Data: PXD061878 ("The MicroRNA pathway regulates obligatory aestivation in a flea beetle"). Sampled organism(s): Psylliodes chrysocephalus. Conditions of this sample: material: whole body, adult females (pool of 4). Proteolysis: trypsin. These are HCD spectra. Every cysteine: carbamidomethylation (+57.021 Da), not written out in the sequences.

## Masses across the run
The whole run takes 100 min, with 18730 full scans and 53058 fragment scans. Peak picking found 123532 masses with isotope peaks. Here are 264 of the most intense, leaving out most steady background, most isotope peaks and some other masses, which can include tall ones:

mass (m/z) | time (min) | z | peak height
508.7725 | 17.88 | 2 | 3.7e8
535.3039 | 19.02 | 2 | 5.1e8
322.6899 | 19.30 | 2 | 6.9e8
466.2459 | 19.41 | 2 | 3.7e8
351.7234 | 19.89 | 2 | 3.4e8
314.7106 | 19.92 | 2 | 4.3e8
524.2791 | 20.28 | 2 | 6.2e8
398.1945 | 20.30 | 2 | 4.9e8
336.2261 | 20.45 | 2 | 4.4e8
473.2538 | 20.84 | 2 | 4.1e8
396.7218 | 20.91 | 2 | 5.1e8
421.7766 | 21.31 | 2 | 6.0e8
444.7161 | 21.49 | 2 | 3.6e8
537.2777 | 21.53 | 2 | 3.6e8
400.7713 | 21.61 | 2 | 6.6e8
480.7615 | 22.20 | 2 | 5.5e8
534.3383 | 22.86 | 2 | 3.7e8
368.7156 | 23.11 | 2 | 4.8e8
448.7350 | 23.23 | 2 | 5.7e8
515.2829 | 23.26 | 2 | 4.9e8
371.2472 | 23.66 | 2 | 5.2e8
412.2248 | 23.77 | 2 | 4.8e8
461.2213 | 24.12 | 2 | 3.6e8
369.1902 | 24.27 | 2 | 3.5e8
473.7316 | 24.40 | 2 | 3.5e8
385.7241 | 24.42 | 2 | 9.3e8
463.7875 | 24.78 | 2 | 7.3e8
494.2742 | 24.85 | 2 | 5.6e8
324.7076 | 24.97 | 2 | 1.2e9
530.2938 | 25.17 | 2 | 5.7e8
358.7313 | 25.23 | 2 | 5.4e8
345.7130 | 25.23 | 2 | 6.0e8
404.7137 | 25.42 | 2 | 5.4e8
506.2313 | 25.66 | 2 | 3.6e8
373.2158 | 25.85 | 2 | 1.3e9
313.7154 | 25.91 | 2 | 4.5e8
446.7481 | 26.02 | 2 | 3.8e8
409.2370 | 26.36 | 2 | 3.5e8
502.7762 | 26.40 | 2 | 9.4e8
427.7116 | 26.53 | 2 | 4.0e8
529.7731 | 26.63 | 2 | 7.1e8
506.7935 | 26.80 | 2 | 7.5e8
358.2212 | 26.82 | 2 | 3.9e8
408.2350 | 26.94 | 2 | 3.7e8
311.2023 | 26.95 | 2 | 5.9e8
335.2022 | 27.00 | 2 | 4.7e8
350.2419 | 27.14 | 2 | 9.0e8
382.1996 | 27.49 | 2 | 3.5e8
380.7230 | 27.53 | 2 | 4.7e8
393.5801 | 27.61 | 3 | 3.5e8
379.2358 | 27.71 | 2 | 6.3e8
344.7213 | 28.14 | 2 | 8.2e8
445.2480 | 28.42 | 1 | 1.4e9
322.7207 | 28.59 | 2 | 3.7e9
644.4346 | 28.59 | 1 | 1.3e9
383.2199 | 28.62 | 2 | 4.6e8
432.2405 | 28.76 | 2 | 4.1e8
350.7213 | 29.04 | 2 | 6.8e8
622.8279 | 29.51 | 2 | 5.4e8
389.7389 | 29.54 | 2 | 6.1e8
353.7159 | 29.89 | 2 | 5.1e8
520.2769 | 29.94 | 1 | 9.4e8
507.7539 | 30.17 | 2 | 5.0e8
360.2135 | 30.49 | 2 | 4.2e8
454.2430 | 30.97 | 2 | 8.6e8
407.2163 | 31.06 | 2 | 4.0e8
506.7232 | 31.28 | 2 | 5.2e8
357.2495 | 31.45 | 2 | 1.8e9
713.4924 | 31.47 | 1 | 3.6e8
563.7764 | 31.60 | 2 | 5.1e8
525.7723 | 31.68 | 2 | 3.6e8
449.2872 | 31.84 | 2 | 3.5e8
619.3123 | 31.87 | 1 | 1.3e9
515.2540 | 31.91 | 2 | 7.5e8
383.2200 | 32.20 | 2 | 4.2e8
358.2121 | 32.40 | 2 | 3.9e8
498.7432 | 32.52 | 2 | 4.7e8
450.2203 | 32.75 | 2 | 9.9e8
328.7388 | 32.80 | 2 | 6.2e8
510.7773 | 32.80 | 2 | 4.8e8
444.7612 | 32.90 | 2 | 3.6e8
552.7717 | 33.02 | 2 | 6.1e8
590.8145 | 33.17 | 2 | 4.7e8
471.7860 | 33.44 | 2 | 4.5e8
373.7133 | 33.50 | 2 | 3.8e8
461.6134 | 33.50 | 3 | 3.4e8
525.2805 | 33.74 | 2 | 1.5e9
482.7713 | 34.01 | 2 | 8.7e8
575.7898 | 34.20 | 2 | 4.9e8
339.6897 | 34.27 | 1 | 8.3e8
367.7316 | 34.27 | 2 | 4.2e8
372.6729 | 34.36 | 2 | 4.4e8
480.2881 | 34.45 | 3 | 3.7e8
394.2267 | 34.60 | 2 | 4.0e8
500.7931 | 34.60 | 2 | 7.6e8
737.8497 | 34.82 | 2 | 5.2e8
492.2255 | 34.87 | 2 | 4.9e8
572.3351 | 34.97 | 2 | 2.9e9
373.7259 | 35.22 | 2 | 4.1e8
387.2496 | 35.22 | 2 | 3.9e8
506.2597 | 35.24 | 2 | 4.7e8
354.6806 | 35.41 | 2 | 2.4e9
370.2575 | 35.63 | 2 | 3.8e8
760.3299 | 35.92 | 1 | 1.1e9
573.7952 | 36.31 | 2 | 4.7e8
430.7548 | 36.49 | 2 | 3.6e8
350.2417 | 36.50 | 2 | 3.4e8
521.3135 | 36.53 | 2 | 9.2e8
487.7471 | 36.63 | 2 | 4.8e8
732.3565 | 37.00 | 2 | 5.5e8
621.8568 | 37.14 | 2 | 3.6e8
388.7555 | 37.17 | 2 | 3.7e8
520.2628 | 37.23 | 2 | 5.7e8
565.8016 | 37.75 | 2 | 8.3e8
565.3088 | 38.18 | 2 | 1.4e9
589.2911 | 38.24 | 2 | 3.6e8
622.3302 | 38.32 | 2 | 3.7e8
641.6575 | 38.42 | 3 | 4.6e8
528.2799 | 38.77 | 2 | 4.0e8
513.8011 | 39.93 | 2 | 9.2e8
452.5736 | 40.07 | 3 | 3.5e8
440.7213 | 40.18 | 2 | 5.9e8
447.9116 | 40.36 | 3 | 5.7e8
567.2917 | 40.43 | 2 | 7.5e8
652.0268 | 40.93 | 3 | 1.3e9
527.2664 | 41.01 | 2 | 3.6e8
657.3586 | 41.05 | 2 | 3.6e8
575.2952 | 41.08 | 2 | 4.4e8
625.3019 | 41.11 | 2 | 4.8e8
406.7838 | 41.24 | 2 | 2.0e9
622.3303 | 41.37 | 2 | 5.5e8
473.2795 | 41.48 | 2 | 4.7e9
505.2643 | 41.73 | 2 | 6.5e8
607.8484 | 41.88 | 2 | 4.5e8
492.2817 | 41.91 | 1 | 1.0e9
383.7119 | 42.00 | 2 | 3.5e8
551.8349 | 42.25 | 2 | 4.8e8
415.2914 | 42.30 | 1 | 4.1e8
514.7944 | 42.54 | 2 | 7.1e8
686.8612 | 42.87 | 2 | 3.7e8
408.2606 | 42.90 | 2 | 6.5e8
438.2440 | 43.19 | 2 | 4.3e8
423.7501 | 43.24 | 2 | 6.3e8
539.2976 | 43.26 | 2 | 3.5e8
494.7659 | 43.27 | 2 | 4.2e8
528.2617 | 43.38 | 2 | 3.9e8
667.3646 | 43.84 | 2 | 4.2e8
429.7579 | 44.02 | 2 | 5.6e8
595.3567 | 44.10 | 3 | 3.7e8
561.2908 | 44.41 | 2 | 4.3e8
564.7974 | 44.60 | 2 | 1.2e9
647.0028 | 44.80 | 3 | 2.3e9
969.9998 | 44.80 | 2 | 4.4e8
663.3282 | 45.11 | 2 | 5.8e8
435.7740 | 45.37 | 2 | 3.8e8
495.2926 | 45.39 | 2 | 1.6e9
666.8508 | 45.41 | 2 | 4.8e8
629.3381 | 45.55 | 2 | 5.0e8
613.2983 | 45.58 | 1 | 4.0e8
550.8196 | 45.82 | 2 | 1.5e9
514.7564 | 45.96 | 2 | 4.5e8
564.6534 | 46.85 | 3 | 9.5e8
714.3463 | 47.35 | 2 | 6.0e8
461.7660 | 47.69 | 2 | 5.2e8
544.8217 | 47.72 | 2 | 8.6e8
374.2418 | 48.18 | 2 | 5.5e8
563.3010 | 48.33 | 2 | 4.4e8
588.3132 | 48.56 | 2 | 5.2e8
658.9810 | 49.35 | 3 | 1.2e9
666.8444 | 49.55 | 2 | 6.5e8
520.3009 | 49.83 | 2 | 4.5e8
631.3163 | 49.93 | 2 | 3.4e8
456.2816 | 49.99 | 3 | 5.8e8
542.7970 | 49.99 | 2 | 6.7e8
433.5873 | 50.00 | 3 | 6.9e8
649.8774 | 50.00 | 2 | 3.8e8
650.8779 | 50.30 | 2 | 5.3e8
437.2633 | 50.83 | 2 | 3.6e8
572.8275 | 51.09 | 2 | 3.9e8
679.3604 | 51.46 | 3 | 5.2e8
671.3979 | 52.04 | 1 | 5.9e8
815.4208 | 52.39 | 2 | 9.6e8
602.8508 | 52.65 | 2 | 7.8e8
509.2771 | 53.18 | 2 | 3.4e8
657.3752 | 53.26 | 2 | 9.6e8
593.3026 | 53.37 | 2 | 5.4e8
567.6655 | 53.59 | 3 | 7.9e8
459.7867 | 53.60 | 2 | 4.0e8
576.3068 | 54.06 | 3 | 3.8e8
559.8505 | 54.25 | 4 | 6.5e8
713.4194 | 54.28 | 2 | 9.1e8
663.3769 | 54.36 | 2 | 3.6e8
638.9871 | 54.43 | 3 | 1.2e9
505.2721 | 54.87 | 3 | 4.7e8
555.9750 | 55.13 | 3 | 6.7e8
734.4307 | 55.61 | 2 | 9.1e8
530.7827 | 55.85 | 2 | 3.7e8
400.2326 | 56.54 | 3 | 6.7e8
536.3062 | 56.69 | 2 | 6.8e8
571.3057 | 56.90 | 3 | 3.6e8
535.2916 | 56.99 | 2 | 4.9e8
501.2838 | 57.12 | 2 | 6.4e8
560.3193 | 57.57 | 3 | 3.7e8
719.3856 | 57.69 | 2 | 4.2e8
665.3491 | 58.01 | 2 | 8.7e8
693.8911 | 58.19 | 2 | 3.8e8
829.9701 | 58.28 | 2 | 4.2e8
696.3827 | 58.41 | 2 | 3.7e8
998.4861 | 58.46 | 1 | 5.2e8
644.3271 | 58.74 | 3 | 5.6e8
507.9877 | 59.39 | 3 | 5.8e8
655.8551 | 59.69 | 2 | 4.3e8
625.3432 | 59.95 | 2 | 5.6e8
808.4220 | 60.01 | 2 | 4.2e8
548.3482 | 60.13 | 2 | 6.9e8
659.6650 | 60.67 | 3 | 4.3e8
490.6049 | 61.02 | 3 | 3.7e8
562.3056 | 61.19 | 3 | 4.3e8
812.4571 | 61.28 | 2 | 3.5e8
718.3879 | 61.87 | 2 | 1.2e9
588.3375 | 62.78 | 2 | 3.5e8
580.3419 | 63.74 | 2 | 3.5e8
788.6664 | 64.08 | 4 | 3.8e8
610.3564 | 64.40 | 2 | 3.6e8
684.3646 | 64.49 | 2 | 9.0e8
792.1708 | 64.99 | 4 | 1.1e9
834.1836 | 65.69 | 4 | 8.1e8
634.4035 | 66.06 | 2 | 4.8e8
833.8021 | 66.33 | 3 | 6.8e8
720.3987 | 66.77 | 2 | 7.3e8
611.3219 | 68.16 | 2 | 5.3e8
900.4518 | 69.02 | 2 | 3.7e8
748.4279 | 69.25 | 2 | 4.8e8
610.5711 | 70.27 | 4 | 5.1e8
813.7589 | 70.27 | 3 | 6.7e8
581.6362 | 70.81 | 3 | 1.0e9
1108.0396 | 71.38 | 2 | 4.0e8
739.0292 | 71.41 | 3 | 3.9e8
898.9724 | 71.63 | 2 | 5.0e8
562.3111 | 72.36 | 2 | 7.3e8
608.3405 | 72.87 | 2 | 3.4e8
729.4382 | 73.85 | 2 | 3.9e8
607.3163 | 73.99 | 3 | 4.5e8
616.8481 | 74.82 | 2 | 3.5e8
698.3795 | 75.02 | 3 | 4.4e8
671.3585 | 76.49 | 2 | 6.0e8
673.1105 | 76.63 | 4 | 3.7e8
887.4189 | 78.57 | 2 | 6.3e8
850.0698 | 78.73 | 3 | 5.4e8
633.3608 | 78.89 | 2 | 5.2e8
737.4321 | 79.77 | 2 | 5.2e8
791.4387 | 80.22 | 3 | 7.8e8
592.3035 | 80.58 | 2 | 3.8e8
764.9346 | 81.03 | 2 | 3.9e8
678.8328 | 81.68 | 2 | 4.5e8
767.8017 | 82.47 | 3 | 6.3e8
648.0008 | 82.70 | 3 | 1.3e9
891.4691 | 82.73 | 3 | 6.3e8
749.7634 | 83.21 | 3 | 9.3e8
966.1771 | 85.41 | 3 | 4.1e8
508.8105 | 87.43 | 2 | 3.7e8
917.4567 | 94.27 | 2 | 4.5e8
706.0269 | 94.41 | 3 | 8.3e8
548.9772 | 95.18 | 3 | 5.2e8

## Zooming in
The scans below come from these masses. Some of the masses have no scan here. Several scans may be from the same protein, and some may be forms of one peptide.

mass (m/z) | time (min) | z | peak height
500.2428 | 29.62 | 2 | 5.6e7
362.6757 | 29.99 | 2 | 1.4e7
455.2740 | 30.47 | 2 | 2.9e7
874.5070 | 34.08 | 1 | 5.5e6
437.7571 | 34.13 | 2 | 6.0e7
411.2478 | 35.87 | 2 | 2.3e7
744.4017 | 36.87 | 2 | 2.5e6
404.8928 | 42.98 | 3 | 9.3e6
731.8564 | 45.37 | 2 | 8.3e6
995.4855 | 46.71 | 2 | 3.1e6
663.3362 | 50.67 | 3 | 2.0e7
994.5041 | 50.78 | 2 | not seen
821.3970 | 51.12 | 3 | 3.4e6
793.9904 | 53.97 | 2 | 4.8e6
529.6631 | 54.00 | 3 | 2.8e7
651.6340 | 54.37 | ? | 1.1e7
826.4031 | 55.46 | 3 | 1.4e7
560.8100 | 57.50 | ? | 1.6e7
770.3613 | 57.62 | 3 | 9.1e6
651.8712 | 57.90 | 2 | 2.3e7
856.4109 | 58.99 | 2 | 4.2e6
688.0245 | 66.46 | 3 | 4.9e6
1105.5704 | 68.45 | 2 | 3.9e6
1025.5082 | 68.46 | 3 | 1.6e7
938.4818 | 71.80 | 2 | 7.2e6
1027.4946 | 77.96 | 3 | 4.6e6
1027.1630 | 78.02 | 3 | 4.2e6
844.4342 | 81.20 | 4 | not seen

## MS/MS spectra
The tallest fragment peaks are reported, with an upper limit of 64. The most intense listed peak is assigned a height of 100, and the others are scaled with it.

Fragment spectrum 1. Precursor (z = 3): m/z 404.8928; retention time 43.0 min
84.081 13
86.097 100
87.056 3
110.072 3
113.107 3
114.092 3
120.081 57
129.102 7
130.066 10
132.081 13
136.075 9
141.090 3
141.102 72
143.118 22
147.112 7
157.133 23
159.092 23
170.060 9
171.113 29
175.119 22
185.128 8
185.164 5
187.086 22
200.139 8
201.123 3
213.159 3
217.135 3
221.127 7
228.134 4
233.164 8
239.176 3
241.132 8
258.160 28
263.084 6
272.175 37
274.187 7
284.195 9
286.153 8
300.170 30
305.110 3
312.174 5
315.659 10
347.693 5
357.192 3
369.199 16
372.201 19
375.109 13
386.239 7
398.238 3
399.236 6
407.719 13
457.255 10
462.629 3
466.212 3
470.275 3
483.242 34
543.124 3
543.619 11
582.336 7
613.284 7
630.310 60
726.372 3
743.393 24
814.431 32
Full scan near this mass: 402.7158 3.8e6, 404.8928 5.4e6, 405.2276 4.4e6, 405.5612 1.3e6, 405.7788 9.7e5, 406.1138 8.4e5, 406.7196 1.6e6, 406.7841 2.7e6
Call: LWVAIFNGHR (99%)
Marked peaks:
86.097: immonium L/I
87.056: immonium N
110.072: immonium H
120.081: immonium F
143.118: internal VA-CO
157.133: internal AI-CO
159.092: immonium W
171.113: internal VA
175.119: y(1)
185.128: internal AI
258.160: internal WV-CO
272.175: a(2)
284.195: internal VAI
286.153: internal WV
300.170: b(2)
312.174: y(2)
315.659: y(5) 2+
357.192: internal WVA
369.199: y(3)
372.201: y(6) 2+
399.236: b(3)
407.719: y(7) 2+
457.255: y(8) 2+
466.212: y(4)-NH3
470.275: b(4)
483.242: y(4)
613.284: y(5)-NH3
630.310: y(5)
726.372: y(6)-NH3
743.393: y(6)
814.431: y(7)

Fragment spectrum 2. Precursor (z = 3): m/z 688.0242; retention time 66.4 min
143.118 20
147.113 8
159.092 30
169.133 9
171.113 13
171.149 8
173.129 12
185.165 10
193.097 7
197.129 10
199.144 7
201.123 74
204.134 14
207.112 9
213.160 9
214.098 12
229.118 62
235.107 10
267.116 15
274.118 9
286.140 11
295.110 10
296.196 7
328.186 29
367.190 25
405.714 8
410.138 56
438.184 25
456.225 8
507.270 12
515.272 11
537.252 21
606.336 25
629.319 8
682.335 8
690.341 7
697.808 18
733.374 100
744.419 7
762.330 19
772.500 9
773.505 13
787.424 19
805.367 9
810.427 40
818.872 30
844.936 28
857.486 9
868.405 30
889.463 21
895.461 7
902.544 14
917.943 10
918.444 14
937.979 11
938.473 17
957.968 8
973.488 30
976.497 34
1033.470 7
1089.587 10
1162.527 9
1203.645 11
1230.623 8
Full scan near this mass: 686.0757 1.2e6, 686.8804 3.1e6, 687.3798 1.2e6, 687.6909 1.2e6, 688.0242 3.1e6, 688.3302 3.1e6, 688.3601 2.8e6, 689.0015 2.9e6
Call: GHAGALVFGYLSGVPVVCMK (99%)
Marked peaks:
147.113: y(1)
296.196: internal VPV
367.190: y(6) 2+
405.714: b(9) 2+
438.184: y(3)
456.225: internal PVVC
507.270: b(6)
537.252: y(4)
606.336: b(7)
733.374: y(6)
810.427: b(9)
889.463: y(8)
973.488: b(10)
976.497: y(9)
1089.587: y(10)
1230.623: b(13)

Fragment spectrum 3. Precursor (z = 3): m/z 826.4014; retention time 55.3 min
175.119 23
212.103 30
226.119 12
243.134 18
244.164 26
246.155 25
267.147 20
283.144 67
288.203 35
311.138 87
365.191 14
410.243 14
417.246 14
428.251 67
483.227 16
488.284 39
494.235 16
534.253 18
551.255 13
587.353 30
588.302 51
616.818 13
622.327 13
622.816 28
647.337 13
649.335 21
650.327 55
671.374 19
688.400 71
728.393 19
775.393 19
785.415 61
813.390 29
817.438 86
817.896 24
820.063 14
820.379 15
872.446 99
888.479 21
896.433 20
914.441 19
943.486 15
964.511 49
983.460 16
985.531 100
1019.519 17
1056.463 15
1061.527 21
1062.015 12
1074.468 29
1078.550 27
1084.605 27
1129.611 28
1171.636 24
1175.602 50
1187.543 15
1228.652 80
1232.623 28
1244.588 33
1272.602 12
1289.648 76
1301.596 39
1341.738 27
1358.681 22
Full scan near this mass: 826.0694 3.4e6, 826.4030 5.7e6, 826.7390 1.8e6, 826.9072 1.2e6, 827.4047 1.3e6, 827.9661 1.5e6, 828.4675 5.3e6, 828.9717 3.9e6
Call: NIHEGVYTCLGGPNFETVAELR as its M+1 isotope (99%)
Marked peaks:
175.119: y(1)
212.103: internal PN
243.134: internal EL
288.203: y(2)
365.191: b(3)
417.246: y(3)
488.284: y(4)
494.235: b(4)
551.255: b(5)
587.353: y(5)
588.302: y(10) 2+
616.818: y(11) 2+
622.327: a(6)
650.327: b(6)
671.374: y(6)-NH3
688.400: y(6)
813.390: b(7)
817.438: y(7)
820.063: p-H2O 3+
896.433: b(8)-H2O
914.441: b(8)
964.511: y(8)
1056.463: b(9)-H2O
1061.527: y(9)-NH3
1074.468: b(9)
1078.550: y(9)
1175.602: y(10)
1187.543: b(10)
1232.623: y(11)
1289.648: y(12)
1301.596: b(12)

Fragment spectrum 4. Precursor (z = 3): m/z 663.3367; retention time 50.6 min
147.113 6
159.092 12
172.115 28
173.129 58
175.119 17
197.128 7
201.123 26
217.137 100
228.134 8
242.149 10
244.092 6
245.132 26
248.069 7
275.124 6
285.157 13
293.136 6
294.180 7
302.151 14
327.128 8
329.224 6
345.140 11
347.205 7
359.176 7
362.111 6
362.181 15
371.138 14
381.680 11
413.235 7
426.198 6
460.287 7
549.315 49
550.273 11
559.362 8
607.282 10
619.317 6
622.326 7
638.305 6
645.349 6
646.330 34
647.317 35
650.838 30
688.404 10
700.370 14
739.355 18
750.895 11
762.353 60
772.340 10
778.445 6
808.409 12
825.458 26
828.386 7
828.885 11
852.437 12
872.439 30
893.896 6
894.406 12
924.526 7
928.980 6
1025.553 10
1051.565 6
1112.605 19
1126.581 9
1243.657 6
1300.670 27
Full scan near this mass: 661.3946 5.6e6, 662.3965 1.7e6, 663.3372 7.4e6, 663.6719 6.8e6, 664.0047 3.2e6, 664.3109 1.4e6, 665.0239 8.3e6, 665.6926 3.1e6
Call: MLGADTVGMSTVHEVITAR (99%)
Marked peaks:
175.119: y(1)
217.137: a(2)
242.149: internal LGA
244.092: internal GAD
245.132: b(2)
302.151: b(3)
345.140: internal GADT
347.205: y(3)
413.235: y(7) 2+
460.287: y(4)
559.362: y(5)
622.326: y(11) 2+
650.838: y(12) 2+
688.404: y(6)
700.370: y(13) 2+
750.895: y(14) 2+
808.409: y(15) 2+
825.458: y(7)
872.439: y(17) 2+
924.526: y(8)
928.980: y(18) 2+
1112.605: y(10)
1243.657: y(11)
1300.670: y(12)

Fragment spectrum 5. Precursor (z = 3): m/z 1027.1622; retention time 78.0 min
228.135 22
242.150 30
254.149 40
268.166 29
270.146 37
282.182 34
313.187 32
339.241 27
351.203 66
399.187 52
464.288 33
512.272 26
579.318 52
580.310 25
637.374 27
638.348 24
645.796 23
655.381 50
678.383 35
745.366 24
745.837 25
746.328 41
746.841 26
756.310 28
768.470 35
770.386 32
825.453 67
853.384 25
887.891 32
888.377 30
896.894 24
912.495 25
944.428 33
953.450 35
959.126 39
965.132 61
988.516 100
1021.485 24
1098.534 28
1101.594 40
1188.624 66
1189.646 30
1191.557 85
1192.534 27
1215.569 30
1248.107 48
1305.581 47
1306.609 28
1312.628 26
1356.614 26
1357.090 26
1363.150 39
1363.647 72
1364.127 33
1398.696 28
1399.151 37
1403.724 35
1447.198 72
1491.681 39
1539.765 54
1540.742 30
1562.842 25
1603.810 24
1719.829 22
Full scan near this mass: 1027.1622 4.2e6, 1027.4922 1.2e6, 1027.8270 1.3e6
Call: SVPATELGEGPHWDAESQSLYFVDIFGK (99%)
Marked peaks:
268.166: internal VPA
270.146: internal PAT
351.203: y(3)
399.187: internal PATE
464.288: y(4)
512.272: internal PATEL
579.318: y(5)
678.383: y(6)
825.453: y(7)
944.428: y(16)-NH3 2+
965.132: y(26) 3+
988.516: y(8)
1021.485: y(17) 2+
1098.534: y(19) 2+
1101.594: y(9)
1188.624: y(10)
1191.557: y(21) 2+
1192.534: b(22)-H2O 2+
1248.107: y(22) 2+
1312.628: y(23) 2+
1356.614: b(25)-NH3 2+
1363.150: y(24) 2+
1363.647: y(24) 2+ M+1
1403.724: y(12)
1447.198: y(26) 2+
1603.810: y(14)

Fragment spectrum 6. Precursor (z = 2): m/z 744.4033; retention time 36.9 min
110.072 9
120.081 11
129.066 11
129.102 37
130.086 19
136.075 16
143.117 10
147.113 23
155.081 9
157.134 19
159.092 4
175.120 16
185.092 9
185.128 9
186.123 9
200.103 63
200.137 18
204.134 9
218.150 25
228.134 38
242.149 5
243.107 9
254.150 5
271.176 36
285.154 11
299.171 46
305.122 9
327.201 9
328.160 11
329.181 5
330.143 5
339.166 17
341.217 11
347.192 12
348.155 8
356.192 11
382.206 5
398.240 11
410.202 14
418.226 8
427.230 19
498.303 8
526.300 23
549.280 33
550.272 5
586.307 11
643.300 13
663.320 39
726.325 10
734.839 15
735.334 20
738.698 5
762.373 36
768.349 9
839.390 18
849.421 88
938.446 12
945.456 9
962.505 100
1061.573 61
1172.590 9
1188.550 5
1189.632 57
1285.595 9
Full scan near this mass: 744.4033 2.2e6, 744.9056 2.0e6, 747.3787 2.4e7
Call: GIGAQVIPSQQFSR (90%)
Marked peaks:
120.081: immonium F
129.066: internal GA
143.117: a(2)
175.120: y(1)
185.092: internal PS
200.103: internal AQ
200.137: a(3)
228.134: b(3)
242.149: internal IGA
271.176: a(4)
299.171: b(4)
341.217: internal QVI
356.192: internal GAQV
410.202: b(5)-NH3
427.230: b(5)
498.303: a(6)
526.300: b(6)
849.421: y(7)
962.505: y(8)
1061.573: y(9)
1189.632: y(10)

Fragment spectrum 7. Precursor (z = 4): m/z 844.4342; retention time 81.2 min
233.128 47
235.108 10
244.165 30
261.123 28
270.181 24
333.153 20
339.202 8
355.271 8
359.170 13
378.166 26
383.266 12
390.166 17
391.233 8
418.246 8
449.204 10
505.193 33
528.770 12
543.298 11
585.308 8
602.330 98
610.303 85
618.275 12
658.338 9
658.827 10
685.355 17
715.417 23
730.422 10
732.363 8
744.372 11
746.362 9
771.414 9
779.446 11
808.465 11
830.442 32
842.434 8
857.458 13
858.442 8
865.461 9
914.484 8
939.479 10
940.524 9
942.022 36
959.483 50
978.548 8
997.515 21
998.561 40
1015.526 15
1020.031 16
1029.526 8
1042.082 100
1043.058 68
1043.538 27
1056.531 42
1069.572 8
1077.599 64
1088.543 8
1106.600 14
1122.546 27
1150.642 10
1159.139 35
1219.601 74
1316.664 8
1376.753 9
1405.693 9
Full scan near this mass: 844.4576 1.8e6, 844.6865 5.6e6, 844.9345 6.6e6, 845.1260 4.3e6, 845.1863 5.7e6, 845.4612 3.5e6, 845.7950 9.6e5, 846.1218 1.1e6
Call: VGIICGSGLGTLADALDDKIAIPYEDIPNFPK as its M+2 isotope (90%)
Marked peaks:
244.165: y(2)
270.181: b(3)
355.271: a(4)
359.170: internal PNF
383.266: b(4)
390.166: internal PYE
391.233: y(3)
505.193: internal PYED
543.298: b(5)
585.308: y(5)-NH3
602.330: y(5)
610.303: y(10) 2+
618.275: internal PYEDI
658.338: y(11)-NH3 2+
715.417: y(6)
744.372: b(8)
830.442: y(7)
857.458: b(9)
914.484: b(10)
959.483: y(8)
1015.526: b(11)
1122.546: y(9)
1219.601: y(10)

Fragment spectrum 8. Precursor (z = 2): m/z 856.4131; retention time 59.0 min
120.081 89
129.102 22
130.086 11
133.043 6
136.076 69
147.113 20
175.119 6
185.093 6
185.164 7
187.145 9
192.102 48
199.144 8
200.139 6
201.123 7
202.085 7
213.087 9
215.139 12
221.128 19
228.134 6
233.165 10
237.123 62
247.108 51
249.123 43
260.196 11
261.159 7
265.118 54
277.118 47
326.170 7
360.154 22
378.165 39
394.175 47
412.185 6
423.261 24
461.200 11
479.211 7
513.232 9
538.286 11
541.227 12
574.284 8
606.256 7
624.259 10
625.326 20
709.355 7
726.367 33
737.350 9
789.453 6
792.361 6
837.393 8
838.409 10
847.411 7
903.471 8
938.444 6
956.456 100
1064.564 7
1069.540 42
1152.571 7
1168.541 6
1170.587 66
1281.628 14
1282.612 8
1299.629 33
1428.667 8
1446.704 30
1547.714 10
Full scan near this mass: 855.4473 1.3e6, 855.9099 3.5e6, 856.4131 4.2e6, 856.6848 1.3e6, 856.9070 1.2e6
Call: YTFETLTETSDYLK as its M+1 isotope (99%)
Marked peaks:
120.081: immonium F
129.102: y(1)-H2O
130.086: y(1)-NH3
136.076: immonium Y
147.113: y(1)
187.145: internal TL-CO
215.139: internal TL
221.128: internal TF-CO
237.123: a(2)
247.108: b(2)-H2O
249.123: internal TF
260.196: y(2)
265.118: b(2)
277.118: internal FE
360.154: internal TFE-H2O
378.165: internal TFE
394.175: b(3)-H2O
412.185: b(3)
423.261: y(3)
479.211: internal TFET
513.232: a(4)
538.286: y(4)
541.227: b(4)
726.367: y(6)
737.350: b(6)-H2O
837.393: y(7)-H2O
938.444: y(8)-H2O
956.456: y(8)
1069.540: y(9)
1152.571: y(10)-H2O
1170.587: y(10)
1281.628: y(11)-H2O
1282.612: y(11)-NH3
1299.629: y(11)
1446.704: y(12)

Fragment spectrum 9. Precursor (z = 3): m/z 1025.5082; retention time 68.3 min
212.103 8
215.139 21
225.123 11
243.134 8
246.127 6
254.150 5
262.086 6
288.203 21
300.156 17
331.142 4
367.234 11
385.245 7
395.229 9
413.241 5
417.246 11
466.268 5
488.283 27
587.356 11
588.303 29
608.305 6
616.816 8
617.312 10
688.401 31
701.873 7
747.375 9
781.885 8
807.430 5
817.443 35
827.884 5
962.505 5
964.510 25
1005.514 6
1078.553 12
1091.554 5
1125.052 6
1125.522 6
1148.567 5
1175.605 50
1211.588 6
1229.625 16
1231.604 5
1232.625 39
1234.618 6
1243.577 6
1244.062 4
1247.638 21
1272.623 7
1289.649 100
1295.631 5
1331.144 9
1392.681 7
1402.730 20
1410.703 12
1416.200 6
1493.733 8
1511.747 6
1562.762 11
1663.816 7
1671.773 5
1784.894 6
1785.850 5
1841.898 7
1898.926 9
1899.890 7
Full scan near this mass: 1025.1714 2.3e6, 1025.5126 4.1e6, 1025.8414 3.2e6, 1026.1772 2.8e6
Call: ELGLAKNIHEGVYTCVGGPNFETVAELR as its M+1 isotope (90%)
Marked peaks:
212.103: internal PN
215.139: a(2)
225.123: b(2)-H2O
243.134: b(2)
262.086: internal TC
288.203: y(2)
300.156: b(3)
385.245: a(4)
395.229: b(4)-H2O
413.241: b(4)
417.246: y(3)
466.268: b(5)-H2O
488.283: y(4)
587.356: y(5)
588.303: y(10) 2+
608.305: y(11)-NH3 2+
616.816: y(11) 2+
688.401: y(6)
817.443: y(7)
964.510: y(8)
1078.553: y(9)
1175.605: y(10)
1231.604: y(22) 2+
1232.625: y(11)
1272.623: y(12)-NH3
1289.649: y(12)
1295.631: y(23) 2+
1331.144: y(24) 2+
1416.200: y(26) 2+
1784.894: b(16)
1841.898: b(17)
1898.926: b(18)

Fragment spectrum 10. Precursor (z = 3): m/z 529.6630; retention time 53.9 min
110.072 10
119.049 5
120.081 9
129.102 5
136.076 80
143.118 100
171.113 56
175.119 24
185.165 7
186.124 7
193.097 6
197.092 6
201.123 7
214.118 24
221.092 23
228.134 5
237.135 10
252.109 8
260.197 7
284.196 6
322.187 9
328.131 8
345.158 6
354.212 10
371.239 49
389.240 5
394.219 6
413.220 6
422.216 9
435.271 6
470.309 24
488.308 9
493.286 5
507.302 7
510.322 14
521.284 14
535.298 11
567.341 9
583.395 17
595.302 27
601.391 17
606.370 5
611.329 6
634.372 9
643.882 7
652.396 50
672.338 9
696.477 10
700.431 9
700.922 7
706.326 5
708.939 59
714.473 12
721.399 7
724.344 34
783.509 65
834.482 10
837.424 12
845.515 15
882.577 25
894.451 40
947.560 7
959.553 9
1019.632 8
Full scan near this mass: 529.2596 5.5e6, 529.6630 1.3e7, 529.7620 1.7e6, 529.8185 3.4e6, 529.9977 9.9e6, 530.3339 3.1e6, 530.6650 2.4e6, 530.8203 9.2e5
Call: AVIGLNHVSLIVPVR (99%)
Marked peaks:
110.072: immonium H
143.118: a(2)
171.113: b(2)
175.119: y(1)
186.124: y(3) 2+
201.123: internal SL
228.134: internal LN
237.135: internal HV
252.109: internal NH
284.196: b(3)
354.212: y(3)-NH3
371.239: y(3)
422.216: internal GLNH
470.309: y(4)
510.322: y(9) 2+
567.341: y(10) 2+
583.395: y(5)
643.882: y(12)-NH3 2+
652.396: y(12) 2+
696.477: y(6)
700.431: y(13)-NH3 2+
708.939: y(13) 2+
783.509: y(7)
882.577: y(8)
1019.632: y(9)
Likely also present: VNMLIVELK/2 at m/z 529.82, with b(2) 214.118, y(2) 260.197, b(3) 345.158, y(3) 389.240, y(4) 488.308, y(5) 601.391, y(6) 714.473, y(7) 845.515, y(8) 959.553

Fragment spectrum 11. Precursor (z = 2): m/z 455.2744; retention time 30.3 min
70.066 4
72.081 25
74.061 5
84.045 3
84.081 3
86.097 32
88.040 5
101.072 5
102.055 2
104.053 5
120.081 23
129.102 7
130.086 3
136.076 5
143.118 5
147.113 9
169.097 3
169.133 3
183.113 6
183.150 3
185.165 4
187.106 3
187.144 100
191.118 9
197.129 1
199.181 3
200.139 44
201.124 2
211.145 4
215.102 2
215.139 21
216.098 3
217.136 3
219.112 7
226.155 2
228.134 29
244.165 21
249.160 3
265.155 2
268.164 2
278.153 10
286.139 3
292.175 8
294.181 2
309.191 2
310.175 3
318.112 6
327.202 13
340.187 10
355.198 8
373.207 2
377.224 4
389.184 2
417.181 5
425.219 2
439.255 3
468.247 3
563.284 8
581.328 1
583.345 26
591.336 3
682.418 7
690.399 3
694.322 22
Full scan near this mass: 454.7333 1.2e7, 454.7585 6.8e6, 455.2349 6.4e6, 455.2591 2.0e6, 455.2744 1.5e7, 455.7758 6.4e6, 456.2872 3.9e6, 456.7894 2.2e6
Call: NLVPIEPK (98%)
Marked peaks:
70.066: immonium P
72.081: immonium V
84.045: immonium E-H2O
84.081: immonium K-NH3
86.097: immonium L/I
102.055: immonium E
129.102: y(1)-H2O
130.086: y(1)-NH3
147.113: y(1)
169.133: internal VP-CO
183.150: internal PI-CO
197.129: internal VP
200.139: a(2)
211.145: internal PI
226.155: y(2)-H2O
228.134: b(2)
244.165: y(2)
292.175: y(5) 2+
309.191: b(3)-H2O
310.175: b(3)-NH3
327.202: b(3)
340.187: internal PIE
355.198: y(3)-H2O
373.207: y(3)
439.255: internal VPIE
583.345: y(5)
682.418: y(6)

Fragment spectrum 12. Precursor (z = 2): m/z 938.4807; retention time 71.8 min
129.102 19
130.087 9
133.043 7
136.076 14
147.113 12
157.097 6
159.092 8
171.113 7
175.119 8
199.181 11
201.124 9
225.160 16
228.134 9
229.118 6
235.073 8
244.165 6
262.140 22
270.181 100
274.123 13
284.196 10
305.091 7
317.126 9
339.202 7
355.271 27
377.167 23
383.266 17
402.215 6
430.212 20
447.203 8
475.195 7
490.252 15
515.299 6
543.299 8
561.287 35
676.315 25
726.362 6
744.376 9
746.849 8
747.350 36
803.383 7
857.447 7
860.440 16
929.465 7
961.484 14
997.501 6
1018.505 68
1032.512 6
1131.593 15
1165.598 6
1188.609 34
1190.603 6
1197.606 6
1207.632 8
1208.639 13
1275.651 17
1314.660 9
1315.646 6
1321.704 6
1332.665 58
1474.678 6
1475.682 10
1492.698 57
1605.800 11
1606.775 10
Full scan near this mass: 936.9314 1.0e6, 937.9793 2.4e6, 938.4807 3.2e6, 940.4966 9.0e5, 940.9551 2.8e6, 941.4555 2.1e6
Call: VGIICGSGLGTLADALDDK as its M+1 isotope (99%)
Marked peaks:
129.102: a(2)
130.087: y(1)-NH3
133.043: immonium C(cam)
147.113: y(1)
157.097: b(2)
171.113: internal GI
201.124: internal LD-CO
228.134: internal GLG
229.118: internal LD
262.140: y(2)
270.181: b(3)
274.123: internal IC
284.196: internal GII
305.091: internal CGS
355.271: a(4)
377.167: y(3)
383.266: b(4)
490.252: y(4)
515.299: a(5)
543.299: b(5)
561.287: y(5)
676.315: y(6)
726.362: b(8)-H2O
744.376: b(8)
746.849: y(15) 2+
747.350: y(7)
803.383: y(16) 2+
857.447: b(9)
860.440: y(8)
929.465: p-NH3 2+
961.484: y(9)
997.501: b(11)-H2O
1018.505: y(10)
1131.593: y(11)
1188.609: y(12)
1275.651: y(13)
1314.660: b(14)
1315.646: y(14)-NH3
1332.665: y(14)
1474.678: y(15)-H2O
1475.682: y(15)-NH3
1492.698: y(15)
1605.800: y(16)

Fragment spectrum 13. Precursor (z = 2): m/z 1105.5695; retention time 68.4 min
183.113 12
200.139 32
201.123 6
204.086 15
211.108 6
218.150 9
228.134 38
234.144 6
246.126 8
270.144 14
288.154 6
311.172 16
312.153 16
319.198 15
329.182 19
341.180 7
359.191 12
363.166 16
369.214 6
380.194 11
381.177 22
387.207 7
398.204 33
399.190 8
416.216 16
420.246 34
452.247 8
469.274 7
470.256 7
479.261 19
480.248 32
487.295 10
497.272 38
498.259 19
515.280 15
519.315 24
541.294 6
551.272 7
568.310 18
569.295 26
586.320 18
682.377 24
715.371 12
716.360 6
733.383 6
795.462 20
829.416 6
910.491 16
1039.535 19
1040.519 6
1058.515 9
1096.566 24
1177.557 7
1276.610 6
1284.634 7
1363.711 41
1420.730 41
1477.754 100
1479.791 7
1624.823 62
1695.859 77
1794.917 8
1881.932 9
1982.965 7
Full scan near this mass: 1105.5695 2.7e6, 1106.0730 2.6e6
Call: QVTSVAFGGPNLEDLYVTTAK (99%)
Marked peaks:
200.139: a(2)
201.123: y(2)-NH3
211.108: b(2)-NH3
218.150: y(2)
228.134: b(2)
270.144: internal VTS-H2O
288.154: internal VTS
311.172: b(3)-H2O
312.153: b(3)-NH3
319.198: y(3)
329.182: b(3)
359.191: internal TSVA
398.204: b(4)-H2O
399.190: b(4)-NH3
416.216: b(4)
420.246: y(4)
497.272: b(5)-H2O
498.259: b(5)-NH3
515.280: b(5)
519.315: y(5)
568.310: b(6)-H2O
569.295: b(6)-NH3
586.320: b(6)
682.377: y(6)
715.371: b(7)-H2O
716.360: b(7)-NH3
733.383: b(7)
795.462: y(7)
829.416: b(9)-H2O
910.491: y(8)
1039.535: y(9)
1040.519: b(11)-H2O
1096.566: p-H2O 2+
1363.711: y(12)
1420.730: y(13)
1477.754: y(14)
1624.823: y(15)
1695.859: y(16)
1794.917: y(17)

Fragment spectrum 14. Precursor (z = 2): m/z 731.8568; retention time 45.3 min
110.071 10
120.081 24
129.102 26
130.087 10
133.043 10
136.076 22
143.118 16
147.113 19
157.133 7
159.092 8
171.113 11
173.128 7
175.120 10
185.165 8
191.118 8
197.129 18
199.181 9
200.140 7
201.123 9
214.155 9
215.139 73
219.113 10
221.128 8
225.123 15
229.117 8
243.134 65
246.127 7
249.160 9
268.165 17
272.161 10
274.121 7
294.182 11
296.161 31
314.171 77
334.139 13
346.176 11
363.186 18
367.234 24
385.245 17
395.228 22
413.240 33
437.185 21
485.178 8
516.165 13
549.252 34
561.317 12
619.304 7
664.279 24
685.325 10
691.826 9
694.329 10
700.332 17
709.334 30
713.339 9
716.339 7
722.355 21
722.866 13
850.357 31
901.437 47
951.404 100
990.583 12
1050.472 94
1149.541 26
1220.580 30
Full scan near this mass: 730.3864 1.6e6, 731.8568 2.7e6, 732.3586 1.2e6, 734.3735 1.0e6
Call: ELAVVTWDGESEK (99%)
Marked peaks:
129.102: y(1)-H2O
130.087: y(1)-NH3
143.118: internal AV-CO
147.113: y(1)
159.092: immonium W
171.113: internal AV
173.128: internal VT-CO
201.123: internal VT
215.139: a(2)
225.123: b(2)-H2O
243.134: b(2)
296.161: b(3)-H2O
314.171: b(3)
363.186: y(3)
385.245: a(4)
395.228: b(4)-H2O
413.240: b(4)
549.252: y(5)
664.279: y(6)
850.357: y(7)
951.404: y(8)
1050.472: y(9)
1149.541: y(10)
1220.580: y(11)

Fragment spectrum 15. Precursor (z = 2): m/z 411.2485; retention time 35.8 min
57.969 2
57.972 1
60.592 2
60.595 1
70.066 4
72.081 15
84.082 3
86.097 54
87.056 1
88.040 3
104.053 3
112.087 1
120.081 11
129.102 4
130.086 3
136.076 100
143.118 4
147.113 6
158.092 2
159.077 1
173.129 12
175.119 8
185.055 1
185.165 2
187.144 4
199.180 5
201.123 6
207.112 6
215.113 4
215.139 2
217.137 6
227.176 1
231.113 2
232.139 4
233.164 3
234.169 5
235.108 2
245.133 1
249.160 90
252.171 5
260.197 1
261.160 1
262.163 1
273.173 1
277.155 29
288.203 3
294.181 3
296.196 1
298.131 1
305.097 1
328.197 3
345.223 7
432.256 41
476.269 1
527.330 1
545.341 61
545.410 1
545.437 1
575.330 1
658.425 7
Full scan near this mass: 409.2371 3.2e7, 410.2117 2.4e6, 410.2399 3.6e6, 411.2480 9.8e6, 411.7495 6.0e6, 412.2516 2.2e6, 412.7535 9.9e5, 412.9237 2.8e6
Call: YLISIGR (99%)
Marked peaks:
86.097: immonium L/I
112.087: immonium R-NH3
136.076: immonium Y
158.092: y(1)-NH3
173.129: internal IS-CO
175.119: y(1)
199.180: internal LI-CO
201.123: internal IS
215.113: y(2)-NH3
227.176: internal LI
232.139: y(2)
249.160: a(2)
273.173: y(5) 2+
277.155: b(2)
328.197: y(3)-NH3
345.223: y(3)
432.256: y(4)
527.330: y(5)-H2O
545.341: y(5)
658.425: y(6)

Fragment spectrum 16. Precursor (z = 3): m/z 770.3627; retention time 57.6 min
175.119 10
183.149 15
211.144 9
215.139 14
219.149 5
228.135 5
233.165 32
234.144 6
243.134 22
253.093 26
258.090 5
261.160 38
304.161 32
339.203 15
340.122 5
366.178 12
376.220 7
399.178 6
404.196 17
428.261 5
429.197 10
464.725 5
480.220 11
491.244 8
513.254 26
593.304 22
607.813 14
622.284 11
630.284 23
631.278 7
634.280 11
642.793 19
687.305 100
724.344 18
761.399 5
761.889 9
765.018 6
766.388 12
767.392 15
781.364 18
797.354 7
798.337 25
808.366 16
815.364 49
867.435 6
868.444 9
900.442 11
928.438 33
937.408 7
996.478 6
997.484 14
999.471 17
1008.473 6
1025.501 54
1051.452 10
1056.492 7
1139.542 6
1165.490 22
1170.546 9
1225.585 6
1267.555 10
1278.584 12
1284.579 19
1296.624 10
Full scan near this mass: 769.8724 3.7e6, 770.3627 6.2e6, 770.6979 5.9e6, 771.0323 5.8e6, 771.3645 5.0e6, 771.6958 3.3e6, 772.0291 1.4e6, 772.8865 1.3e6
Call: DHINLMGFAGNNPLQGPNDER (99%)
Marked peaks:
175.119: y(1)
183.149: internal PL-CO
211.144: internal PL
228.135: internal IN
253.093: b(2)
304.161: y(2)
339.203: internal PLQ
366.178: b(3)
399.178: y(7)-H2O 2+
464.725: b(8) 2+
480.220: b(4)
513.254: y(9) 2+
593.304: b(5)
630.284: y(5)
634.280: b(12)-NH3 2+
642.793: b(12) 2+
687.305: y(6)
724.344: b(6)
781.364: b(7)
797.354: y(7)-H2O
798.337: y(7)-NH3
815.364: y(7)
900.442: a(8)
928.438: b(8)
999.471: b(9)
1008.473: y(9)-NH3
1025.501: y(9)
1056.492: b(10)
1139.542: y(10)
1170.546: b(11)
1267.555: b(12)-NH3
1284.579: b(12)
Likely also present: LEADIETPFNNFK/2 at m/z 769.38, with b(2) 243.134, b(4) 429.197, y(6) 766.388, y(7) 867.435, y(8) 996.478

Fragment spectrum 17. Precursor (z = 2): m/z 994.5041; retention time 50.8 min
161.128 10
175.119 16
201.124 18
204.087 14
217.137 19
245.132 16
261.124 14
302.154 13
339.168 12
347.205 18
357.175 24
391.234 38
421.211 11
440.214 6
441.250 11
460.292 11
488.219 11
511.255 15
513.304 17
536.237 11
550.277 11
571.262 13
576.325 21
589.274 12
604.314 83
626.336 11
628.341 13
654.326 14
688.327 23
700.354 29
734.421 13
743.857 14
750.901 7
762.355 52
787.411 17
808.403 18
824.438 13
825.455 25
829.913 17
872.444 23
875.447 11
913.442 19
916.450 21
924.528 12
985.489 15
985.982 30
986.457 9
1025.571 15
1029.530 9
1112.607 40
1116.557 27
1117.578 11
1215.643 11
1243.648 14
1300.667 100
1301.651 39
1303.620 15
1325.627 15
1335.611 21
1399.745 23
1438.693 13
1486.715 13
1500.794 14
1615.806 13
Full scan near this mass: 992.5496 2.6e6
The same neutral mass as scan 4, in a different charge state and at about the same time. Recurring here: that scan's y(7), y(8), y(10), y(11), y(12), y(14) 2+, y(15) 2+ and y(17) 2+.
Call: MLGADTVGMSTVHEVITAR (99%)
Marked peaks:
175.119: y(1)
201.124: internal TV
217.137: a(2)
245.132: b(2)
302.154: b(3)
347.205: y(3)
357.175: internal LGAD
460.292: y(4)
488.219: b(5)
571.262: b(6)-H2O
589.274: b(6)
688.327: b(7)
750.901: y(14) 2+
808.403: y(15) 2+
825.455: y(7)
872.444: y(17) 2+
924.528: y(8)
985.489: p-H2O 2+
985.982: p-NH3 2+
1025.571: y(9)
1112.607: y(10)
1243.648: y(11)
1300.667: y(12)
1399.745: y(13)
1500.794: y(14)
1615.806: y(15)

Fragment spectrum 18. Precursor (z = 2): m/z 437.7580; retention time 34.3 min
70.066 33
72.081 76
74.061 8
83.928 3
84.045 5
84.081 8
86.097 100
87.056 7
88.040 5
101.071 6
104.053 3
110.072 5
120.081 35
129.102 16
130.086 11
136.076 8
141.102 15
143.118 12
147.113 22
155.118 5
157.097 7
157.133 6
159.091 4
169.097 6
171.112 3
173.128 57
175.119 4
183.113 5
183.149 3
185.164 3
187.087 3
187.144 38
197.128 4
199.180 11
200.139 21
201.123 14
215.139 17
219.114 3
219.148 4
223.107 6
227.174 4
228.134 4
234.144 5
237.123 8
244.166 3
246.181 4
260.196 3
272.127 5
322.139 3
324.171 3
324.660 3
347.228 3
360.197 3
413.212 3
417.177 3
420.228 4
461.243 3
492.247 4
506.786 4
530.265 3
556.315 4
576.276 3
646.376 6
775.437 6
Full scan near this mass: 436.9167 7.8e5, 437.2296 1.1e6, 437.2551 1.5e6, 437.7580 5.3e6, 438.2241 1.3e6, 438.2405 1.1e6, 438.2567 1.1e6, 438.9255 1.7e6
Call: VGDIMLVK (98%)
Marked peaks:
72.081: immonium V
84.081: immonium K-NH3
86.097: immonium L/I
88.040: immonium D
104.053: immonium M
129.102: a(2)
130.086: y(1)-NH3
147.113: y(1)
157.097: b(2)
246.181: y(2)
272.127: b(3)
417.177: internal GDIM
775.437: y(7)

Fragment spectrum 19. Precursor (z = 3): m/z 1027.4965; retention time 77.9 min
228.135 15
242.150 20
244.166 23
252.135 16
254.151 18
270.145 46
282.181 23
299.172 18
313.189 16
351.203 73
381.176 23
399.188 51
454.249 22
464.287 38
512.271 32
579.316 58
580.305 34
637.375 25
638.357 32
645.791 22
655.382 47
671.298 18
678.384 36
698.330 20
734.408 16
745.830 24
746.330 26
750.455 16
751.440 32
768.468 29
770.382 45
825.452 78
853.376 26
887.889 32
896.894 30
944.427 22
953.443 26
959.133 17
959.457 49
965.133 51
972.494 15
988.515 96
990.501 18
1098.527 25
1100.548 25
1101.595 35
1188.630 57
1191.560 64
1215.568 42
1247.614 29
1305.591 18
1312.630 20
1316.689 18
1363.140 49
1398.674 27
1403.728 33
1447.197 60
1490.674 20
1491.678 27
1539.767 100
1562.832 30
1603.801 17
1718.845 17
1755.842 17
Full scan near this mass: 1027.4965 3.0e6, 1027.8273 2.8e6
Call: SVPATELGEGPHWDAESQSLYFVDIFGK as its M+1 isotope (99%)
Marked peaks:
252.135: internal PAT-H2O
270.145: internal PAT
351.203: y(3)
399.188: internal PATE
464.287: y(4)
512.271: internal PATEL
579.316: y(5)
678.384: y(6)
825.452: y(7)
965.133: y(26) 3+
988.515: y(8)
1098.527: y(19) 2+
1101.595: y(9)
1188.630: y(10)
1191.560: y(21) 2+
1312.630: y(23) 2+
1316.689: y(11)
1363.140: y(24) 2+
1398.674: y(25) 2+
1403.728: y(12)
1447.197: y(26) 2+
1603.801: y(14)
1718.845: y(15)

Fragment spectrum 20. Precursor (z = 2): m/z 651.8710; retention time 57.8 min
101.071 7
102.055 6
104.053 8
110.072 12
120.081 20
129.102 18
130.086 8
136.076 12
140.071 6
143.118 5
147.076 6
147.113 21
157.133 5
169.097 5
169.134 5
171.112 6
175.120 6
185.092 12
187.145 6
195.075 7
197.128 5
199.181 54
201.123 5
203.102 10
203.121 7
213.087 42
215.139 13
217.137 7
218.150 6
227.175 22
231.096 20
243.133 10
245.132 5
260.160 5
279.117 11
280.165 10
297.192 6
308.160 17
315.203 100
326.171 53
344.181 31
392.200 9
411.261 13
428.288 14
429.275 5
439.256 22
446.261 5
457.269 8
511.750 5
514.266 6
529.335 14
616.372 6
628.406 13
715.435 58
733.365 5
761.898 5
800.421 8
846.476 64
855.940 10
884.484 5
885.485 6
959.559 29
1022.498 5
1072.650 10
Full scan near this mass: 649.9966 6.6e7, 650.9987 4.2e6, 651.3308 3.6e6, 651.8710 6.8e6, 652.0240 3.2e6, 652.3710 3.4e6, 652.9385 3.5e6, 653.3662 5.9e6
Call: ETLLMSVTLPAK (99%)
Marked peaks:
102.055: a(1)
104.053: immonium M
129.102: y(1)-H2O
130.086: y(1)-NH3
147.113: y(1)
169.097: internal PA
187.145: internal TL-CO
197.128: internal TL-H2O
199.181: internal LL-CO
201.123: y(2)-NH3
203.102: a(2)
213.087: b(2)-H2O
215.139: internal TL
217.137: internal LM-CO
218.150: y(2)
227.175: internal LL
231.096: b(2)
245.132: internal LM
297.192: y(3)-H2O
315.203: y(3)
326.171: b(3)-H2O
344.181: b(3)
411.261: y(4)-NH3
428.288: y(4)
439.256: b(4)-H2O
457.269: b(4)
529.335: y(5)
628.406: y(6)
715.435: y(7)
846.476: y(8)
959.559: y(9)
1072.650: y(10)

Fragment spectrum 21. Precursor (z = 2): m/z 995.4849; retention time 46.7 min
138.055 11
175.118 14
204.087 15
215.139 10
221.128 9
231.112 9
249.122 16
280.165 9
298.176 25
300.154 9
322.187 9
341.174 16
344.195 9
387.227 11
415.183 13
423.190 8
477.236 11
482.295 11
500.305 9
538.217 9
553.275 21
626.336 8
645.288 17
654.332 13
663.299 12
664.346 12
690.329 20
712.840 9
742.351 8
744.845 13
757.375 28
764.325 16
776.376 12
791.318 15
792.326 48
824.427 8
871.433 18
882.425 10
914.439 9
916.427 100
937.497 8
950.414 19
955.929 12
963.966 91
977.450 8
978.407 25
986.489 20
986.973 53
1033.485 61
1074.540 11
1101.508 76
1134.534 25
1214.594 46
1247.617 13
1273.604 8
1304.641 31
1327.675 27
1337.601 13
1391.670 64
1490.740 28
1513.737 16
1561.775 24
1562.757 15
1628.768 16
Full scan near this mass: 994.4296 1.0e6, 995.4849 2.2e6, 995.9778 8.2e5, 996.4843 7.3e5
Call: FTIDGELLNAPEHGGTYR (99%)
Marked peaks:
175.118: y(1)
215.139: internal TI
221.128: a(2)
231.112: b(2)-H2O
249.122: b(2)
300.154: internal GEL
344.195: b(3)-H2O
415.183: internal IDGE
477.236: b(4)
553.275: y(5)
645.288: b(6)-H2O
663.299: b(6)
664.346: y(12) 2+
690.329: y(6)
757.375: y(14) 2+
776.376: b(7)
871.433: y(16) 2+
916.427: y(8)
986.489: p-H2O 2+
986.973: p-NH3 2+
1074.540: b(10)
1101.508: y(10)
1214.594: y(11)
1327.675: y(12)
1513.737: y(14)
1628.768: y(15)

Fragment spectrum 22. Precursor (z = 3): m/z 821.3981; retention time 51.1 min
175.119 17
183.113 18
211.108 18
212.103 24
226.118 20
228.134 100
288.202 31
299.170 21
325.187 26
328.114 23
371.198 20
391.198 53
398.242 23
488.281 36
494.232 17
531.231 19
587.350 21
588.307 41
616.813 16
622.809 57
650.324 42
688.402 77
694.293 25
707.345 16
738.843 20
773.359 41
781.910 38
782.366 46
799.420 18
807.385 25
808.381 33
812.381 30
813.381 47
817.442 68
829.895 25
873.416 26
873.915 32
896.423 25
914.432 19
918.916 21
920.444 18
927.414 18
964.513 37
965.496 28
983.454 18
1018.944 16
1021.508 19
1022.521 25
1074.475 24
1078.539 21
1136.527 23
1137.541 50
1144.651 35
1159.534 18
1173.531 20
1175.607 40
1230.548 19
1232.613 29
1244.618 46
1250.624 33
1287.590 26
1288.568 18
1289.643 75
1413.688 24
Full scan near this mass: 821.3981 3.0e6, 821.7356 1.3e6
Call: NIHEGVYTCVGGPNFETVAELR (99%)
Marked peaks:
175.119: y(1)
211.108: b(2)-NH3
212.103: internal PN
228.134: b(2)
288.202: y(2)
488.281: y(4)
494.232: b(4)
587.350: y(5)
588.307: y(10) 2+
616.813: y(11) 2+
650.324: b(6)
688.402: y(6)
799.420: y(7)-H2O
813.381: b(7)
817.442: y(7)
896.423: b(8)-H2O
914.432: b(8)
964.513: y(8)
1074.475: b(9)
1078.539: y(9)
1173.531: b(10)
1175.607: y(10)
1230.548: b(11)
1232.613: y(11)
1287.590: b(12)
1289.643: y(12)
Likely also present: LNYLDTLLYCHSK/2 at m/z 820.41, with b(3) 391.198, y(4) 531.231, y(5) 694.293, y(8) 1021.508

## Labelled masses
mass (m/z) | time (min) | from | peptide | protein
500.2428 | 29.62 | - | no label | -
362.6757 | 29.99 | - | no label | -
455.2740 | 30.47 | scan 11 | NLVPIEPK | Purine nucleoside phosphorylase (A0A9P0CKA0)
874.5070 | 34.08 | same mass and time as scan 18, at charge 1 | VGDIMLVK | Purine nucleoside phosphorylase (A0A9P0CKA0)
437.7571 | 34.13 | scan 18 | VGDIMLVK | Purine nucleoside phosphorylase (A0A9P0CKA0)
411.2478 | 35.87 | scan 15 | YLISIGR | Regucalcin (A0A9P0G9P1)
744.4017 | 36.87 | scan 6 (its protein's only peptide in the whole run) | GIGAQVIPSQQFSR | Uncharacterized protein (A0A9P0CV51) (rests on one peptide)
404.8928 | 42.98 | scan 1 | LWVAIFNGHR | Regucalcin (A0A9P0G9P1)
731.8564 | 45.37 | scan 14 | ELAVVTWDGESEK | Regucalcin (A0A9P0G9P1)
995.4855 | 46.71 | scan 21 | FTIDGELLNAPEHGGTYR | Regucalcin (A0A9P0G9P1)
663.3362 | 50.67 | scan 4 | MLGADTVGMSTVHEVITAR | Purine nucleoside phosphorylase (A0A9P0CKA0)
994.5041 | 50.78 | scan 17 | MLGADTVGMSTVHEVITAR | Purine nucleoside phosphorylase (A0A9P0CKA0)
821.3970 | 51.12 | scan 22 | NIHEGVYTCVGGPNFETVAELR | a variant or close relative of Purine nucleoside phosphorylase (A0A9P0CKA0)
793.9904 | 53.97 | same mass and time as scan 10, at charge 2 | AVIGLNHVSLIVPVR | Regucalcin (A0A9P0G9P1)
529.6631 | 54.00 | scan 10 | AVIGLNHVSLIVPVR | Regucalcin (A0A9P0G9P1)
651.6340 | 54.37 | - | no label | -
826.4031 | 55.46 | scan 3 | NIHEGVYTCLGGPNFETVAELR as its M+1 isotope | Purine nucleoside phosphorylase (A0A9P0CKA0)
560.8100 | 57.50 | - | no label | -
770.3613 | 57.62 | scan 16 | DHINLMGFAGNNPLQGPNDER | Purine nucleoside phosphorylase (A0A9P0CKA0)
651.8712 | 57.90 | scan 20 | ETLLMSVTLPAK | Regucalcin (A0A9P0G9P1)
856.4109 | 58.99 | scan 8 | YTFETLTETSDYLK as its M+1 isotope | Purine nucleoside phosphorylase (A0A9P0CKA0)
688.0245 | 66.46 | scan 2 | GHAGALVFGYLSGVPVVCMK | Purine nucleoside phosphorylase (A0A9P0CKA0)
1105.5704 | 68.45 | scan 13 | QVTSVAFGGPNLEDLYVTTAK | Regucalcin (A0A9P0G9P1)
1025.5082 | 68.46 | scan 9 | ELGLAKNIHEGVYTCVGGPNFETVAELR as its M+1 isotope | a variant or close relative of Purine nucleoside phosphorylase (A0A9P0CKA0)
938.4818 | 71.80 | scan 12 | VGIICGSGLGTLADALDDK as its M+1 isotope | a variant or close relative of Purine nucleoside phosphorylase (A0A9P0CKA0)
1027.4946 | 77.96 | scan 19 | SVPATELGEGPHWDAESQSLYFVDIFGK as its M+1 isotope | Regucalcin (A0A9P0G9P1)
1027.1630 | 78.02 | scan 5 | SVPATELGEGPHWDAESQSLYFVDIFGK | Regucalcin (A0A9P0G9P1)
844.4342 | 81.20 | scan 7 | VGIICGSGLGTLADALDDKIAIPYEDIPNFPK as its M+2 isotope | a variant or close relative of Purine nucleoside phosphorylase (A0A9P0CKA0)

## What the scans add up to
- Scans 1, 5, 10, 13, 14, 15, 19, 20 and 21: 8 peptides of Regucalcin (PSYICH_LOCUS5830, A0A9P0G9P1). These scans cover residues 35-62, 77-91, 97-116, 250-259 and 269-319 of its 336 residues.
- Scans 2, 3, 4, 7, 8, 9, 11, 12, 16, 17, 18 and 22: 11 peptides of Purine nucleoside phosphorylase (PSYICH_LOCUS2166, A0A9P0CKA0) or of its close relatives.